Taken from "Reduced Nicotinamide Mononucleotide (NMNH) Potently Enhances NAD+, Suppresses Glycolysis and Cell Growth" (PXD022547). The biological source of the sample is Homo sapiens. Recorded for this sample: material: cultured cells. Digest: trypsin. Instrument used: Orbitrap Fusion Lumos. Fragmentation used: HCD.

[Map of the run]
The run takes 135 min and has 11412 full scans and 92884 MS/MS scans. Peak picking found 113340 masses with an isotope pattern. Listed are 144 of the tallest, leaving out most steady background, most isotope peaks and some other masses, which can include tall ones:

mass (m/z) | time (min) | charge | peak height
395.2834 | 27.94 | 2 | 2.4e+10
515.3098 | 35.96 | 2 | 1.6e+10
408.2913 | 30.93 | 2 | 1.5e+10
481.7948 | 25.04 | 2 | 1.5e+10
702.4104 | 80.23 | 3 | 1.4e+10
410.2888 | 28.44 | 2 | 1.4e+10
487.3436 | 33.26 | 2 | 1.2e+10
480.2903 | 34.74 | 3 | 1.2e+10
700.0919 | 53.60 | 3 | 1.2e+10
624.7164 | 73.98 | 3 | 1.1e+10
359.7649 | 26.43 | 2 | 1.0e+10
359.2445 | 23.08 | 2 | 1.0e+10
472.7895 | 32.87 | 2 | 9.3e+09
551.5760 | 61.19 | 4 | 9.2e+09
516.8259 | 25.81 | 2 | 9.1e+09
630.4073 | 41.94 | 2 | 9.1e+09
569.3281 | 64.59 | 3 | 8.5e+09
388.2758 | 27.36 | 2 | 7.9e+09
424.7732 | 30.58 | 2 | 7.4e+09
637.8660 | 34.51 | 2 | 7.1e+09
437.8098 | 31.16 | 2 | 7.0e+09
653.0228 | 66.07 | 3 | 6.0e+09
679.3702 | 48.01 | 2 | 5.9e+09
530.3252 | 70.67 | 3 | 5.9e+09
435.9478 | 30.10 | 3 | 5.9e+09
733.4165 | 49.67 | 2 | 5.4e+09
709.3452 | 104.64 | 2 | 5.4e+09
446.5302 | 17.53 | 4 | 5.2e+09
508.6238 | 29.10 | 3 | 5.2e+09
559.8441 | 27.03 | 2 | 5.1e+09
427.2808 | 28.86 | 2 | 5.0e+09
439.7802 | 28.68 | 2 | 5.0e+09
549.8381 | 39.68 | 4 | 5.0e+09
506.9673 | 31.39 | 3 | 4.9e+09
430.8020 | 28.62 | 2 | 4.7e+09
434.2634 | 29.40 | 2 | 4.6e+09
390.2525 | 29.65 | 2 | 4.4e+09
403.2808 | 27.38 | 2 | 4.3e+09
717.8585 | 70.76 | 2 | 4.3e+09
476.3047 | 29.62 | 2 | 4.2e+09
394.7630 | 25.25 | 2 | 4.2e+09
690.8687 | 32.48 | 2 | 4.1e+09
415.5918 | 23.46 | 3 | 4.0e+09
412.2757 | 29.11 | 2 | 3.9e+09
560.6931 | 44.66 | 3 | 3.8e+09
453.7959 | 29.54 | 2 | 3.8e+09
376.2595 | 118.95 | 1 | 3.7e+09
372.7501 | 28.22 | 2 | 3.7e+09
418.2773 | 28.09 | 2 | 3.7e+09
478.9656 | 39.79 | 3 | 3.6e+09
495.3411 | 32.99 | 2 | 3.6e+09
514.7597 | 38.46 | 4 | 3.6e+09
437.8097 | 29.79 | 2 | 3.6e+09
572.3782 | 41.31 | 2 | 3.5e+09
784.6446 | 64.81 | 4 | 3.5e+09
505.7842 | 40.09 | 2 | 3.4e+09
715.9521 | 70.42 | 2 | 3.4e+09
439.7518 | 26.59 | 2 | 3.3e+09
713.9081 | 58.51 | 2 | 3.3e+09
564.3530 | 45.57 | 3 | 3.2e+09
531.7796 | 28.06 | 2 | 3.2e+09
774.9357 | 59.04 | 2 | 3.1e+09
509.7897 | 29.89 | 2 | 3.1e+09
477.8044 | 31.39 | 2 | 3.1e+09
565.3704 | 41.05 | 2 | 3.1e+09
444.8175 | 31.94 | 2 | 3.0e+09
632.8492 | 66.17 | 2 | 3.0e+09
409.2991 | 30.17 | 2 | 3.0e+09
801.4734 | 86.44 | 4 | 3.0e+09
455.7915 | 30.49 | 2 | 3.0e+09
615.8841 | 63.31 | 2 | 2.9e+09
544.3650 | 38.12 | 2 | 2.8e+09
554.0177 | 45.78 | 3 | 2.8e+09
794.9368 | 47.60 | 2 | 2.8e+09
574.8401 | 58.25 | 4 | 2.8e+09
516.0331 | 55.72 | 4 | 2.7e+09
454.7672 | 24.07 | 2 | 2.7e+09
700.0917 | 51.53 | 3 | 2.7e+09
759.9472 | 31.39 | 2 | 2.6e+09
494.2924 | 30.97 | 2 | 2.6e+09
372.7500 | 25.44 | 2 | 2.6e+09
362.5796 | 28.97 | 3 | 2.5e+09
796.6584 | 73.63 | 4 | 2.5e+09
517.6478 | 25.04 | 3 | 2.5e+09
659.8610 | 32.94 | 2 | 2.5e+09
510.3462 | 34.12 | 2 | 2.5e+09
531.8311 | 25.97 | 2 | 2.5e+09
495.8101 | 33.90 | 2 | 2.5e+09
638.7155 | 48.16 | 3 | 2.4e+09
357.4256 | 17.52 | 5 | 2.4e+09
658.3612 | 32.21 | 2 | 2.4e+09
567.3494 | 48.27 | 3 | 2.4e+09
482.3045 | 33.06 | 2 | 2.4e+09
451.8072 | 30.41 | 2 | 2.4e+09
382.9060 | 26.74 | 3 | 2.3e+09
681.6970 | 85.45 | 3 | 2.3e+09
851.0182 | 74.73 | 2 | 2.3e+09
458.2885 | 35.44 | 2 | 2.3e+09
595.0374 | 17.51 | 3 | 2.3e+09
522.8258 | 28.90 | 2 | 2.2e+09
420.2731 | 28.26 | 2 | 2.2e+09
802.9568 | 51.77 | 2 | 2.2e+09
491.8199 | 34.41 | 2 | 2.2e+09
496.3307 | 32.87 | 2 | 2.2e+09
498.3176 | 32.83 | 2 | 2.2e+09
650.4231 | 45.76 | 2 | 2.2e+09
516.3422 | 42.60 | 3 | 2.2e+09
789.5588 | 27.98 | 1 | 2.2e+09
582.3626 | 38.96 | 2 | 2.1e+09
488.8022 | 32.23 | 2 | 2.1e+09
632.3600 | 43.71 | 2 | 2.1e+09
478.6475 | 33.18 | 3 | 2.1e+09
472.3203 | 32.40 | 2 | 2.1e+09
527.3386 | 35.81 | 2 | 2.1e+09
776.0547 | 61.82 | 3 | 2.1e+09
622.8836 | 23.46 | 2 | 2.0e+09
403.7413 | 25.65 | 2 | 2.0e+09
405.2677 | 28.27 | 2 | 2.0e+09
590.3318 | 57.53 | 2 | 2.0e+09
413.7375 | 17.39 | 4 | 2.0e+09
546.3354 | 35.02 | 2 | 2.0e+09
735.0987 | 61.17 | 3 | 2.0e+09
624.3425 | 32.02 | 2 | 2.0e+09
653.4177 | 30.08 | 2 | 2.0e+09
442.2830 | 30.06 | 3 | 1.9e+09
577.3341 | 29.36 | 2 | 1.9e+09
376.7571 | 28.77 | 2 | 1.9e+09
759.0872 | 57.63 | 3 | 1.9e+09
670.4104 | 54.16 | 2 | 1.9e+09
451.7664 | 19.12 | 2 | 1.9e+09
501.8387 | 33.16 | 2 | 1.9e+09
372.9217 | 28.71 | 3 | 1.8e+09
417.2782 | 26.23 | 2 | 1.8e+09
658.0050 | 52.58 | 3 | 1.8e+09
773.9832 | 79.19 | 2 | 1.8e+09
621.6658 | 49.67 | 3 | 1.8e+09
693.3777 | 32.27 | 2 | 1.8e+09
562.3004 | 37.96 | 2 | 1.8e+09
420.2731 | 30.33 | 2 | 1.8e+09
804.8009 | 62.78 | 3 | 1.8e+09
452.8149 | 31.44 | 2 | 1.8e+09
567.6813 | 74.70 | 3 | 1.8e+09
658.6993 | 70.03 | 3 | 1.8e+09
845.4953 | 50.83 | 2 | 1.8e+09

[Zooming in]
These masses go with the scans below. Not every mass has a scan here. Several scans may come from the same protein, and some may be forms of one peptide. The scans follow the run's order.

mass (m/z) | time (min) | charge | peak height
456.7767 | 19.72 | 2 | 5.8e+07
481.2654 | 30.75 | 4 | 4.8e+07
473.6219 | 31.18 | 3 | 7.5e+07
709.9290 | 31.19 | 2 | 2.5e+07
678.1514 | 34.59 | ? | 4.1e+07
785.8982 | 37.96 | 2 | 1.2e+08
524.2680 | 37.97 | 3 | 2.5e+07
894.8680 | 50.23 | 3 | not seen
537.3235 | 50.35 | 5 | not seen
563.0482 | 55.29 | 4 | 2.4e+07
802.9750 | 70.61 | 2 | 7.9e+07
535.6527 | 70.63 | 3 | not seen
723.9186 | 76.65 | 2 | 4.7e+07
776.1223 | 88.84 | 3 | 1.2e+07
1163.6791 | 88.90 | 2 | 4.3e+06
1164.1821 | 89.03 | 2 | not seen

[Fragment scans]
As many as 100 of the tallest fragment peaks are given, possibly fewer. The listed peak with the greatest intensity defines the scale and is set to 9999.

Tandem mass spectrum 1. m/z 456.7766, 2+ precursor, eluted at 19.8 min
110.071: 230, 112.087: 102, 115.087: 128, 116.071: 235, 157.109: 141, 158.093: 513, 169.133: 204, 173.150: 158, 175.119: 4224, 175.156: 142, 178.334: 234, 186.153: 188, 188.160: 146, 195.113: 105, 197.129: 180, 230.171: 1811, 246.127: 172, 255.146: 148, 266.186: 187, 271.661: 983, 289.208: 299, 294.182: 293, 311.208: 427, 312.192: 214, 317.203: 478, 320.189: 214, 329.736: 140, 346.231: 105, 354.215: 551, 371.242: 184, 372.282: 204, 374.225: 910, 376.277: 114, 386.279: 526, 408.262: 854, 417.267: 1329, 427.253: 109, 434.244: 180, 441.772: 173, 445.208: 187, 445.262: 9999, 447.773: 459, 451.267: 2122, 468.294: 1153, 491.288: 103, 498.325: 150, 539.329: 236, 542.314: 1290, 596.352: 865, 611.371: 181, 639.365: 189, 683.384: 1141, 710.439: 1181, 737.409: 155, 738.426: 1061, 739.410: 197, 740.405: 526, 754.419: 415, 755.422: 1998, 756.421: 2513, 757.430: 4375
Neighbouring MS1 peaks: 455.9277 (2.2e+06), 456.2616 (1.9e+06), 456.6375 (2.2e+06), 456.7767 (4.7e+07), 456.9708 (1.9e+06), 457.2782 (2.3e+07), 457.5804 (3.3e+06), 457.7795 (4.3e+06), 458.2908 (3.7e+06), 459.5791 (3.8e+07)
Fragment assignments: 175.119 y1; 371.242 y3; 468.294 y4; 539.329 y5; 596.352 y6; 317.203 b1; 374.225 b2; 445.262 b3; 542.314 b4; 639.365 b5; 157.109 y1-18; 158.093 y1-17; 354.215 y3-17; 451.267 y4-17; 427.253 b3-18; 289.208 a1; 346.231 a2; 417.267 a3; 611.371 a5; 447.773 parent-18(2+); 169.133 internal PV-28; 195.113 internal PP; 197.129 internal PV; 294.182 internal PPV; 112.087 imm R-17; 230.171 intact tag
Top hit: (tmt)-SGAPPVR
Certainty: very high, 99%
Source protein: Nucleoporin NUP35 (NUP35, Q8NFH5)

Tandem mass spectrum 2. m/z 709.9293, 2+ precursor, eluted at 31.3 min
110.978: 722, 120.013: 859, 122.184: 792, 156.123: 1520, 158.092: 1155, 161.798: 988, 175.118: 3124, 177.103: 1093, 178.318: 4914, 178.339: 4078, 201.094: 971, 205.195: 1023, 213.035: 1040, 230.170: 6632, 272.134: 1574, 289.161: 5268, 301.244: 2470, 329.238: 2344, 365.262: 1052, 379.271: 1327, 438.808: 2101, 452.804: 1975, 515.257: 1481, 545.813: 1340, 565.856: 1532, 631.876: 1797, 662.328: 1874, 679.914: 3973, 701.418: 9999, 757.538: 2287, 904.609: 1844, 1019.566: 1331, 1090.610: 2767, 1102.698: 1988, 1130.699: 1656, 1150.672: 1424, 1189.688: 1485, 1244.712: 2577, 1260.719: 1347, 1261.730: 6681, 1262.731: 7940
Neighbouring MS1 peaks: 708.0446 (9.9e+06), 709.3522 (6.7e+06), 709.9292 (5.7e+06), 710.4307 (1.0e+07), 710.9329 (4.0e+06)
Fragment assignments: 175.118 y1; 289.161 y2; 515.257 y4; 662.328 y5; 1019.566 y6; 1090.610 y7; 545.813 y7(2+); 329.238 b1; 757.538 b3; 904.609 b4; 452.804 b4(2+); 1130.699 b6; 565.856 b6(2+); 158.092 y1-17; 272.134 y2-17; 301.244 a1; 1102.698 a6; 701.418 parent-17(2+); 230.170 intact tag
Top hit: (tmt)-VAK(tmt)FPENR
Certainty: very high, 99%
Source protein: Tyrosine-protein phosphatase non-receptor type 2 (PTPN2, P17706)

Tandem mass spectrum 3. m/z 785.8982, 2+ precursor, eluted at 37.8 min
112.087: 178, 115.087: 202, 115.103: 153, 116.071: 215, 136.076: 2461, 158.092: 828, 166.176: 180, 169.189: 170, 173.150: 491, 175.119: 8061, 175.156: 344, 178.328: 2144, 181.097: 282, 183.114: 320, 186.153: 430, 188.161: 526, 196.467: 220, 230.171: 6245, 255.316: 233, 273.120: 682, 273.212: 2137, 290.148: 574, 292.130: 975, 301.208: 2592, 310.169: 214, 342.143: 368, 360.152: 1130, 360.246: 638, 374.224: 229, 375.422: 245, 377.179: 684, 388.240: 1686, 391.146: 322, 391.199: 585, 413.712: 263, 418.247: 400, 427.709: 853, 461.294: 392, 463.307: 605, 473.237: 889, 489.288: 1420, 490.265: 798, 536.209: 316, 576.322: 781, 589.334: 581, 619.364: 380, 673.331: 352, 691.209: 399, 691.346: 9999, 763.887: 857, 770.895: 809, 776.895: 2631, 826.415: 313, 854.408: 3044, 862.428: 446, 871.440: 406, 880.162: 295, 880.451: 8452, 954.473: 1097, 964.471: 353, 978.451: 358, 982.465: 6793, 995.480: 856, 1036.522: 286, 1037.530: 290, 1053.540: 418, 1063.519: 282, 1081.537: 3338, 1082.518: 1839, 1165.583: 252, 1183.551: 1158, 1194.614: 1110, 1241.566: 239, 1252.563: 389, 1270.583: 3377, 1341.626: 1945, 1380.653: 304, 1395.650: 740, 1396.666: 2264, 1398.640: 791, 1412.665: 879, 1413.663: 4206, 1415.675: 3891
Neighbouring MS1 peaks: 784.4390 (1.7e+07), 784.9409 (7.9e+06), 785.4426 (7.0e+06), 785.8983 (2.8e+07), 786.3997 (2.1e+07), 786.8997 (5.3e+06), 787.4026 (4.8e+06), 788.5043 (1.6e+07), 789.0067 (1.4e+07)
Fragment assignments: 175.119 y1; 290.148 y2; 377.179 y3; 490.265 y4; 589.334 y5; 880.451 y7; 995.480 y8; 1082.518 y9; 1183.551 y10; 1270.583 y11; 301.208 b1; 388.240 b2; 489.288 b3; 576.322 b4; 691.346 b5; 854.408 b6; 982.465 b7; 1081.537 b8; 1194.614 b9; 1396.666 b11; 158.092 y1-17; 273.120 y2-17; 360.152 y3-17; 473.237 y4-17; 862.428 y7-18; 978.451 y8-17; 1252.563 y11-18; 673.331 b5-18; 964.471 b7-18; 1063.519 b8-18; 273.212 a1; 360.246 a2; 461.294 a3; 826.415 a6; 954.473 a7; 1053.540 a8; 776.895 parent-18(2+); 292.130 internal YQ; 391.146 internal STSD; 391.199 internal YQV; 112.087 imm R-17; 136.076 imm Y; 230.171 intact tag
Top hit: (tmt)-ASTSDYQVISDR
Certainty: very high, 99%
Source protein: Nucleoporin NUP35 (NUP35, Q8NFH5)

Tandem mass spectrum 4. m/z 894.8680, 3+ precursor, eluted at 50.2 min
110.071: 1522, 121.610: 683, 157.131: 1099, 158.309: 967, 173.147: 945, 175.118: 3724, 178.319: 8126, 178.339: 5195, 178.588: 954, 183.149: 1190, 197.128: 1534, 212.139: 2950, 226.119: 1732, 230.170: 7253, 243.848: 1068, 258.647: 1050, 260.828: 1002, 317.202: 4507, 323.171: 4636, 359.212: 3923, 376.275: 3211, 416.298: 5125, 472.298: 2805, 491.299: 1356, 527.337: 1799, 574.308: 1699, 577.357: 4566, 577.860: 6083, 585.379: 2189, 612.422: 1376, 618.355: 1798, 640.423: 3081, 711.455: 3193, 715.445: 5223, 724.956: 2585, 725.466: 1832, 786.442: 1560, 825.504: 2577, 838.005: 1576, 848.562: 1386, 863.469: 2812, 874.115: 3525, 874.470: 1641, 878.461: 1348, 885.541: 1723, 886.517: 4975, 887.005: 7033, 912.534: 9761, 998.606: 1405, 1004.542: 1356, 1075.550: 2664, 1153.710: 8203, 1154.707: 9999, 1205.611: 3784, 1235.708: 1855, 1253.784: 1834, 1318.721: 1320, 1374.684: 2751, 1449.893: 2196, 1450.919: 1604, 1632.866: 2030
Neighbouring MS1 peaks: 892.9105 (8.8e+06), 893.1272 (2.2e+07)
Fragment assignments: 376.275 y1; 491.299 y2; 848.562 y3; 1153.710 y6; 577.357 y6(2+); 724.956 y9(2+); 317.202 b1; 527.337 b3; 640.423 b4; 711.455 b5; 825.504 b7; 912.534 b8; 323.171 internal PPQ; 110.071 imm H; 230.170 intact tag; 577.860 y6(2+) 13C; 1154.707 y6 13C
Top hit: (tmt)-SPLLAGGSPPQPVVPAHK(tmt)DK(tmt)
Certainty: very high, 99%
Source protein: Nucleoporin NUP35 (NUP35, Q8NFH5)

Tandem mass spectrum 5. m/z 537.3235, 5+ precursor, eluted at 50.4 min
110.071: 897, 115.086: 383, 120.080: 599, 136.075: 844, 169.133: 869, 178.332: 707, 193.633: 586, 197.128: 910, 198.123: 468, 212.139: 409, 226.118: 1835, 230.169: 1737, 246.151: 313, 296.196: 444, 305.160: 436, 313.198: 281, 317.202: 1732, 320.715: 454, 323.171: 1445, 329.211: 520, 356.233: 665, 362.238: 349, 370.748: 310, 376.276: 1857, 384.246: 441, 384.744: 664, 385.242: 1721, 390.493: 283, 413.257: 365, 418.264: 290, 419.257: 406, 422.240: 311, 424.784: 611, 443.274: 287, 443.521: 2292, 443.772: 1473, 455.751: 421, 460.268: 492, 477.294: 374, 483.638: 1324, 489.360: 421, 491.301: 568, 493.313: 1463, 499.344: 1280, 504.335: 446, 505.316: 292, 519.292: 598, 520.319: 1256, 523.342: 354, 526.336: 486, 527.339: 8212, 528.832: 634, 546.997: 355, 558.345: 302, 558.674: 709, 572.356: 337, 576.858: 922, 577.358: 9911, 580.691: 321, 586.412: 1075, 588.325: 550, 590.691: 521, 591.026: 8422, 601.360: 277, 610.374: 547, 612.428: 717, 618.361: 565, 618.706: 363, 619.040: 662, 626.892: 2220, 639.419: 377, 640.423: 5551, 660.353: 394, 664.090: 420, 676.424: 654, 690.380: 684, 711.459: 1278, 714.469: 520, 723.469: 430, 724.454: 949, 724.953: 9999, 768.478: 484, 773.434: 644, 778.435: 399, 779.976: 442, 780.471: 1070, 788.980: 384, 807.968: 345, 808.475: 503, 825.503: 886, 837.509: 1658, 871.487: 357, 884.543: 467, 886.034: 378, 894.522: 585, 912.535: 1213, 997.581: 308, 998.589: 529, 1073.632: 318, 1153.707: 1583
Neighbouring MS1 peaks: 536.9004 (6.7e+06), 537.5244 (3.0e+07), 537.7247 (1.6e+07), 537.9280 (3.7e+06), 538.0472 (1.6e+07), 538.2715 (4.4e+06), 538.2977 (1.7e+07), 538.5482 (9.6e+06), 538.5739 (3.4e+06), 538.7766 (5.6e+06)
Same neutral mass as scan 4, at another charge and at about the same time. Recurring here: scan 4's b5, b7, b8, y1, y2, y6, y6(2+) and y9(2+).
Fragment assignments: 376.276 y1; 491.301 y2; 424.784 y3(2+); 493.313 y4(2+); 329.211 y4(3+); 528.832 y5(2+); 1153.707 y6; 577.358 y6(2+); 385.242 y6(3+); 626.892 y7(2+); 418.264 y7(3+); 676.424 y8(2+); 724.953 y9(2+); 483.638 y9(3+); 788.980 y10(2+); 837.509 y11(2+); 558.674 y11(3+); 886.034 y12(2+); 591.026 y12(3+); 317.202 b1; 527.339 b3; 640.423 b4; 711.459 b5; 768.478 b6; 825.503 b7; 912.535 b8; 520.319 y5-17(2+); 779.976 y10-18(2+); 780.471 y10-17(2+); 894.522 b8-18; 499.344 a3; 612.428 a4; 884.543 a8; 169.133 internal PV-28; 197.128 internal PV; 198.123 internal PQ-28; 226.118 internal PQ; 296.196 internal PVV; 323.171 internal PPQ; 422.240 internal PQPV; 519.292 internal PPQPV; 618.361 internal PPQPVV; 778.435 internal PAHK(tmt)D; 110.071 imm H; 230.169 intact tag
Top hit: (tmt)-SPLLAGGSPPQPVVPAHK(tmt)DK(tmt)
Certainty: very high, 99%
Source protein: Nucleoporin NUP35 (NUP35, Q8NFH5)

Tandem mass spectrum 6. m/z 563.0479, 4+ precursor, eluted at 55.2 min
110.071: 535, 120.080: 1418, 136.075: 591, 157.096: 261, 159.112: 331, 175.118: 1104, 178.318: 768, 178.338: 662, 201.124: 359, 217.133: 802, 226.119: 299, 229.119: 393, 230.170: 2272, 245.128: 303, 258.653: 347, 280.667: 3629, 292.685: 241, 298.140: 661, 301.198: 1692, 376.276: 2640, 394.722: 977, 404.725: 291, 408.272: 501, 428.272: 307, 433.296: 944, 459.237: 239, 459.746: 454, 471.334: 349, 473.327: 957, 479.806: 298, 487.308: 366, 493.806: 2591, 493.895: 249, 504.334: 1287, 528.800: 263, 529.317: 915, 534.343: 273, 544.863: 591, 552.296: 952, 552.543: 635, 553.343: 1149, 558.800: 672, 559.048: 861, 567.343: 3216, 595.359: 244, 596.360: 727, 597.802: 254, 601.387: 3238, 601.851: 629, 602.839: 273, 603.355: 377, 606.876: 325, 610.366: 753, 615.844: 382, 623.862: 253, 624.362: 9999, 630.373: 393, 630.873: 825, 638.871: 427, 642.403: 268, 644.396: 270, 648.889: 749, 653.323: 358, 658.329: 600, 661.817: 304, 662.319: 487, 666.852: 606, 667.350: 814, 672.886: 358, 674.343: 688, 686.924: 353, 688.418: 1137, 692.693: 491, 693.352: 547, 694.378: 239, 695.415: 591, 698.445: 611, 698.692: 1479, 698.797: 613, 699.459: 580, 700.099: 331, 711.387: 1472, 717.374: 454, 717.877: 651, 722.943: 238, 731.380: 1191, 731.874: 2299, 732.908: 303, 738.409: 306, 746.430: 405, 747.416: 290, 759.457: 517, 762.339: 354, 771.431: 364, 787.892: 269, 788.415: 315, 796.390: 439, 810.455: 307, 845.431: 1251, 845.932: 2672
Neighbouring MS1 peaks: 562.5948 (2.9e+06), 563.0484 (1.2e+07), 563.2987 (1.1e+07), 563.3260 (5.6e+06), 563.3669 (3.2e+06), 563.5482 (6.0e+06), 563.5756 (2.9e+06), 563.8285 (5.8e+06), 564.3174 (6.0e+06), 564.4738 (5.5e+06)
Fragment assignments: 175.118 y1; 280.667 y4(2+); 394.722 y6(2+); 459.237 y7(2+); 661.817 y10(2+); 428.272 b2; 529.317 b3; 642.403 b4; 528.800 b7(2+); 666.852 b9(2+); 731.380 b10(2+); 845.431 b12(2+); 658.329 y5-17; 558.800 parent-17(4+); 120.080 imm F; 230.170 intact tag; 559.048 parent-17(4+) 13C; 662.319 y10(2+) 13C; 667.350 b9(2+) 13C
Top hit: (tmt)-PTTIEREFEELDTQRR
Certainty: very high, 99%
Source protein: Tyrosine-protein phosphatase non-receptor type 2 (PTPN2, P17706)

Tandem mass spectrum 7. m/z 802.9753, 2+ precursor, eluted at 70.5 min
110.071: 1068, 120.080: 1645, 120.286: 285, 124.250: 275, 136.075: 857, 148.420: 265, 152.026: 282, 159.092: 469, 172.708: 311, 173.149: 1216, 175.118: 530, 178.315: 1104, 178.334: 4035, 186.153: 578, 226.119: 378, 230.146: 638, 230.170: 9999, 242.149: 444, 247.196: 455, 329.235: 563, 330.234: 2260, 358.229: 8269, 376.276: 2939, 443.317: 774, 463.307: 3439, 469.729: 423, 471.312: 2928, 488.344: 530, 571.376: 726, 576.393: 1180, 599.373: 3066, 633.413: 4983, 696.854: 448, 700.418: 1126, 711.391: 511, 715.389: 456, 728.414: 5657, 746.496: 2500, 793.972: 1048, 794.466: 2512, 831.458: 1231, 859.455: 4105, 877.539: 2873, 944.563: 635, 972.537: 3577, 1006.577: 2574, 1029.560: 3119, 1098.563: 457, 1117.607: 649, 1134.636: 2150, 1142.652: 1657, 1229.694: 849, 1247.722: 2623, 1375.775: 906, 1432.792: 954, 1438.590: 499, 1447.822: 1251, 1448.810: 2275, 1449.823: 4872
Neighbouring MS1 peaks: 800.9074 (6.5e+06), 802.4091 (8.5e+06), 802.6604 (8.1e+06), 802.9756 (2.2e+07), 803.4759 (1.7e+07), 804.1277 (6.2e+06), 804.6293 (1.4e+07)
Fragment assignments: 376.276 y1; 463.307 y2; 576.393 y3; 633.413 y4; 746.496 y5; 877.539 y6; 1006.577 y7; 1134.636 y8; 1247.722 y9; 358.229 b1; 471.312 b2; 599.373 b3; 728.414 b4; 859.455 b5; 972.537 b6; 1029.560 b7; 1142.652 b8; 1117.607 y8-17; 711.391 b4-17; 330.234 a1; 443.317 a2; 571.376 a3; 700.418 a4; 831.458 a5; 793.972 parent-18(2+); 794.466 parent-17(2+); 242.149 internal LQ; 230.170 intact tag
Top hit: (tmt)-QLQEMLGLSK(tmt)
Certainty: very high, 99%
Source protein: Protein transport protein Sec23A (SEC23A, Q15436)

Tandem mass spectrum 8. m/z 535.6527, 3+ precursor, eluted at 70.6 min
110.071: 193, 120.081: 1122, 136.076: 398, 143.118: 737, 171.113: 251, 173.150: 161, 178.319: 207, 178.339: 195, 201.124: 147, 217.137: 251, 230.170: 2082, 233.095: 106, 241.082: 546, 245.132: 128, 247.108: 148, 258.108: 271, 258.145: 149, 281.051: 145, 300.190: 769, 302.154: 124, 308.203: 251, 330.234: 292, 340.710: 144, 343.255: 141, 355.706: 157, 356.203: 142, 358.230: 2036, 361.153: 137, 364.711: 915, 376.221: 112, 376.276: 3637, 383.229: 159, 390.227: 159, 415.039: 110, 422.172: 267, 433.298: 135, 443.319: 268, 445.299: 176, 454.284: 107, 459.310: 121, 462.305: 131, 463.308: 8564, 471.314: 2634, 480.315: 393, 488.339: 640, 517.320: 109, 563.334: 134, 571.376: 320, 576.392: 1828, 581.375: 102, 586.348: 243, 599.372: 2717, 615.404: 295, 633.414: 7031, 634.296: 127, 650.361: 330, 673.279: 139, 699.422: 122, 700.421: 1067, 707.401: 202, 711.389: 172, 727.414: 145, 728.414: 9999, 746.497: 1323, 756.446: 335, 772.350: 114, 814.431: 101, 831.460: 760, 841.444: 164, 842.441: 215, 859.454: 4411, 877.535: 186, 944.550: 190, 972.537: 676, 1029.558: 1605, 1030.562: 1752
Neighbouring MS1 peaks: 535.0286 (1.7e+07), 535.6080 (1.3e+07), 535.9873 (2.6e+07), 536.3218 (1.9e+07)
Same neutral mass as scan 7, in a different charge state and at about the same time. Recurring here: that scan's b6, b7, y1, y2, y3, y4, y5 and y6.
Fragment assignments: 376.276 y1; 463.308 y2; 576.392 y3; 633.414 y4; 746.497 y5; 877.535 y6; 358.230 b1; 471.314 b2; 599.372 b3; 728.414 b4; 859.454 b5; 972.537 b6; 1029.558 b7; 445.299 y2-18; 615.404 y4-18; 308.203 y4-18(2+); 454.284 b2-17; 711.389 b4-17; 841.444 b5-18; 330.234 a1; 443.319 a2; 571.376 a3; 700.421 a4; 831.460 a5; 944.550 a6; 143.118 internal LG-28; 171.113 internal LG; 201.124 internal LS; 217.137 internal ML-28; 245.132 internal ML; 258.108 internal QE; 258.145 internal GLS; 302.154 internal MLG; 230.170 intact tag; 1030.562 b7 13C
Top hit: (tmt)-QLQEMLGLSK(tmt)
Certainty: very high, 99%
Source protein: Protein transport protein Sec23A (SEC23A, Q15436)

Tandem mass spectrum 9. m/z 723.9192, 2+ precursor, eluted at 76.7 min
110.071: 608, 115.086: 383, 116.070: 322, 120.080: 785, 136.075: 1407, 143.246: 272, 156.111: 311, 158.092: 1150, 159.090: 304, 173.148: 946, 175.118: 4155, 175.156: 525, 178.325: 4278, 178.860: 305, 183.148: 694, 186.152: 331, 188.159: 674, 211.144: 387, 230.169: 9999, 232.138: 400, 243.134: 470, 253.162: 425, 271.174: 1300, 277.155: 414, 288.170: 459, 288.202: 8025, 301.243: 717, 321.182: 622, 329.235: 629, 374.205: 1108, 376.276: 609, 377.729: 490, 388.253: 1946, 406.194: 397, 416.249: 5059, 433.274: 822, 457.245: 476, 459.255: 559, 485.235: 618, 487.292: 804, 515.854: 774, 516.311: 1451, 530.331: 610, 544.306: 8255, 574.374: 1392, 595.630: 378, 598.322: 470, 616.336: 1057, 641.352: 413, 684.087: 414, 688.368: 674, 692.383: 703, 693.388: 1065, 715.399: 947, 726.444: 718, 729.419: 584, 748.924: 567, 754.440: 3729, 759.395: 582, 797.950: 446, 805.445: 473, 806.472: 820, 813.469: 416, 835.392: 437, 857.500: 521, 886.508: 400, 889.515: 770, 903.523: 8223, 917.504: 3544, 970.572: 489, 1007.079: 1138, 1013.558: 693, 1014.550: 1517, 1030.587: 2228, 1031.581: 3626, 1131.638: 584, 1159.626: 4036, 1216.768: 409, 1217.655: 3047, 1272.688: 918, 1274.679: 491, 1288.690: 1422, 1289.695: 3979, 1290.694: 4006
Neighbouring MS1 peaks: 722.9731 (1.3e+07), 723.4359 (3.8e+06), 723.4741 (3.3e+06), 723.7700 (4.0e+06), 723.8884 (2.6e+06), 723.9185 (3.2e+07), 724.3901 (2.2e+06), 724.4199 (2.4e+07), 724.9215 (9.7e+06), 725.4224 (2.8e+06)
Fragment assignments: 175.118 y1; 288.202 y2; 530.331 y4; 693.388 y5; 806.472 y6; 903.523 y7; 1031.581 y8; 416.249 b1; 544.306 b2; 641.352 b3; 754.440 b4; 917.504 b5; 1030.587 b6; 1159.626 b7; 158.092 y1-17; 271.174 y2-17; 1014.550 y8-17; 1013.558 b6-17; 388.253 a1; 516.311 a2; 726.444 a4; 1131.638 a7; 715.399 parent-17(2+); 183.148 internal PL-28; 211.144 internal PL; 243.134 internal LE; 277.155 internal LY; 374.205 internal PLY; 406.194 internal YLE; 487.292 internal PLYL; 729.419 internal PLYLEI; 136.075 imm Y; 159.090 imm W; 230.169 intact tag
Top hit: (tmt)-WQPLYLEIR
Certainty: very high, 99%
Source protein: Tyrosine-protein phosphatase non-receptor type 2 (PTPN2, P17706)

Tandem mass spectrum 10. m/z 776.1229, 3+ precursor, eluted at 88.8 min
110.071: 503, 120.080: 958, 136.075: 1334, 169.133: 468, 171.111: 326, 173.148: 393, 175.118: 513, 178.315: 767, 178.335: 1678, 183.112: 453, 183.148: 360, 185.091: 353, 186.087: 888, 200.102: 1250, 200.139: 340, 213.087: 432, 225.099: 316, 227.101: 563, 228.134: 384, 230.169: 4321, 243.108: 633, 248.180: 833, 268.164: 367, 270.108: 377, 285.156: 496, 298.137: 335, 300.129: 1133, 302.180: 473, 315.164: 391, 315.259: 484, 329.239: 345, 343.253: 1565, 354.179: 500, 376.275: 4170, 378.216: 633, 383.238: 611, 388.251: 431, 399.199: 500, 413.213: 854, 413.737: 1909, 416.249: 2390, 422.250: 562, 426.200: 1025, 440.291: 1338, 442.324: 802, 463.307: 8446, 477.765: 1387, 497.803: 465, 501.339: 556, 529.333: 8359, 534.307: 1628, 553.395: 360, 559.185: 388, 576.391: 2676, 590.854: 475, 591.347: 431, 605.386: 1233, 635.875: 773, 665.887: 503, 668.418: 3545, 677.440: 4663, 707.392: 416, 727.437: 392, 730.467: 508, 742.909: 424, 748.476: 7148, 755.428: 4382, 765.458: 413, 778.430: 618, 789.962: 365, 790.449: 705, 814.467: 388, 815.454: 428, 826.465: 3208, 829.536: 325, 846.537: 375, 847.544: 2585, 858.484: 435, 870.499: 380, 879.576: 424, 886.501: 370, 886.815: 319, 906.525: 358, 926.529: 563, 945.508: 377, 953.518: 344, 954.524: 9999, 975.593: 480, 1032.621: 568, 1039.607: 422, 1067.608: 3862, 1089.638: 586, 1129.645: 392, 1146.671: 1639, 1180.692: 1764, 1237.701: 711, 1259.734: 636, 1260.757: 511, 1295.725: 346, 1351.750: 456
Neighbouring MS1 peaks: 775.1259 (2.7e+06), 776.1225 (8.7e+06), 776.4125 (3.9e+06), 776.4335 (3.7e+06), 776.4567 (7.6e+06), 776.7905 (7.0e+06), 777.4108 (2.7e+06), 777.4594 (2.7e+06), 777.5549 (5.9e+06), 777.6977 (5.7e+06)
Fragment assignments: 376.275 y1; 463.307 y2; 576.391 y3; 677.440 y4; 748.476 y5; 847.544 y6; 1032.621 y8; 1089.638 y9; 1146.671 y10; 416.249 b1; 529.333 b2; 755.428 b4; 826.465 b5; 954.524 b6; 1067.608 b7; 1180.692 b8; 1351.750 b11; 730.467 y5-18; 829.536 y6-18; 1129.645 y10-17; 388.251 a1; 501.339 a2; 727.437 a4; 926.529 a6; 1039.607 a7; 171.111 internal LG; 186.087 internal GQ; 200.102 internal AQ; 200.139 internal QV-28; 227.101 internal PE; 228.134 internal QV; 243.108 internal GGQ; 285.156 internal GQV; 298.137 internal PEA; 300.129 internal GGGQ; 426.200 internal PEAQ; 230.169 intact tag
Top hit: (tmt)-WIPEAQILGGGQVATLSK(tmt)
Certainty: very high, 99%
Source protein: Myotubularin-related protein 12 (MTMR12, Q9C0I1)

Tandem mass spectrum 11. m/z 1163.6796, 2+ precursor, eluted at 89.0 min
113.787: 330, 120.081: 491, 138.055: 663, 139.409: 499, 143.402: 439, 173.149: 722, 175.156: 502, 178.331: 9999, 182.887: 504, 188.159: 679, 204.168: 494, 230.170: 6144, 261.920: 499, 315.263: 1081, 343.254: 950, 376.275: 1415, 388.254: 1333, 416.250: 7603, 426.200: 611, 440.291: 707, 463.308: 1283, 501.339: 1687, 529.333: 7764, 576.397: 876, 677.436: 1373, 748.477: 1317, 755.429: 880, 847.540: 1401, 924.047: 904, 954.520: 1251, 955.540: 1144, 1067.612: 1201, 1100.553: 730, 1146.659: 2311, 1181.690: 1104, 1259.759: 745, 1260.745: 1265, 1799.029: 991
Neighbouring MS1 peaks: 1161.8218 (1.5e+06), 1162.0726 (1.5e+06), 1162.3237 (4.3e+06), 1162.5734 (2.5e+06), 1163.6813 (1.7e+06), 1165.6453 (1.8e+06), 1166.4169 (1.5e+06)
The same neutral mass as scan 10, at another charge and at about the same time. The peaks in common include scan 10's b7, y1, y2, y3, y4, y5, y6 and y10.
Fragment assignments: 376.275 y1; 463.308 y2; 576.397 y3; 677.436 y4; 748.477 y5; 847.540 y6; 1146.659 y10; 1259.759 y11; 416.250 b1; 529.333 b2; 755.429 b4; 954.520 b6; 1067.612 b7; 388.254 a1; 501.339 a2; 426.200 internal PEAQ; 230.170 intact tag
Top hit: (tmt)-WIPEAQILGGGQVATLSK(tmt)
Certainty: very high, 99%
Source protein: Myotubularin-related protein 12 (MTMR12, Q9C0I1)

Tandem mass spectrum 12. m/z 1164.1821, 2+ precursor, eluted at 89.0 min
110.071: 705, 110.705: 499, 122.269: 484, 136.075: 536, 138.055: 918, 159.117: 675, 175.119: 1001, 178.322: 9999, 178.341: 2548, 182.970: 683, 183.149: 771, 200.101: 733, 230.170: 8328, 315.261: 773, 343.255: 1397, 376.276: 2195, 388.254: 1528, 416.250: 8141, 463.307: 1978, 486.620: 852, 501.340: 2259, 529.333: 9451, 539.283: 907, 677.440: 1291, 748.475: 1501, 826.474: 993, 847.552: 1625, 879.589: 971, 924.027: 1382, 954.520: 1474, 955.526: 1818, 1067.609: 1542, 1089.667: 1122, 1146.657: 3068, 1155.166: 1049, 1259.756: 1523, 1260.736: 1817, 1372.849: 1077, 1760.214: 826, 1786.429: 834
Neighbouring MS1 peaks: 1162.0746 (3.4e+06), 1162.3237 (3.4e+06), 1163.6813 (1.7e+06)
Fragment assignments: 376.276 y1; 463.307 y2; 677.440 y4; 748.475 y5; 847.552 y6; 1089.667 y9; 1146.657 y10; 1259.756 y11; 1372.849 y12; 416.250 b1; 529.333 b2; 826.474 b5; 954.520 b6; 1067.609 b7; 388.254 a1; 501.340 a2; 1155.166 parent-17(2+); 539.283 internal PEAQI; 230.170 intact tag; 955.526 b6 13C
Top hit: (tmt)-WIPEAQILGGGQVATLSK(tmt) via the M+1 peak
Certainty: very high, 99%
Source protein: Myotubularin-related protein 12 (MTMR12, Q9C0I1)

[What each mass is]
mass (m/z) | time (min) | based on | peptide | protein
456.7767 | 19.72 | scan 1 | (tmt)-SGAPPVR | NUP35
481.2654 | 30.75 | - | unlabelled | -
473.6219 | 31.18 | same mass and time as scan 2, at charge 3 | (tmt)-VAK(tmt)FPENR | PTPN2
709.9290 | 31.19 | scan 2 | (tmt)-VAK(tmt)FPENR | PTPN2
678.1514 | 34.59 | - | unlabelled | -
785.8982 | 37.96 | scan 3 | (tmt)-ASTSDYQVISDR | NUP35
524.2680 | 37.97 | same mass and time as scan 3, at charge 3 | (tmt)-ASTSDYQVISDR | NUP35
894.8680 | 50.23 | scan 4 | (tmt)-SPLLAGGSPPQPVVPAHK(tmt)DK(tmt) | NUP35
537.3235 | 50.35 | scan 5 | (tmt)-SPLLAGGSPPQPVVPAHK(tmt)DK(tmt) | NUP35
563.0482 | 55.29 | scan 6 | (tmt)-PTTIEREFEELDTQRR | PTPN2
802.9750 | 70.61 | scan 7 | (tmt)-QLQEMLGLSK(tmt) | SEC23A
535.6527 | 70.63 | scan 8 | (tmt)-QLQEMLGLSK(tmt) | SEC23A
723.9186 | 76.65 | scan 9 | (tmt)-WQPLYLEIR | PTPN2
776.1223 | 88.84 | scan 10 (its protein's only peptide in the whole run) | (tmt)-WIPEAQILGGGQVATLSK(tmt) | MTMR12 (rests on one peptide)
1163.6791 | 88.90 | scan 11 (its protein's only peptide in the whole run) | (tmt)-WIPEAQILGGGQVATLSK(tmt) | MTMR12 (rests on one peptide)
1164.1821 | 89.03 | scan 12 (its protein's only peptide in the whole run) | (tmt)-WIPEAQILGGGQVATLSK(tmt) via the M+1 peak | MTMR12 (rests on one peptide)

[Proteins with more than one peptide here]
- Scans 1, 3, 4 and 5: 3 peptides of Nucleoporin NUP35 (NUP35, Q8NFH5). These scans cover residues 66-92 and 295-306 of its 326 residues.
- Scans 2, 6 and 9: 3 peptides of Tyrosine-protein phosphatase non-receptor type 2 (PTPN2, P17706). These scans cover residues 2-26 and 36-43 of its 415 residues.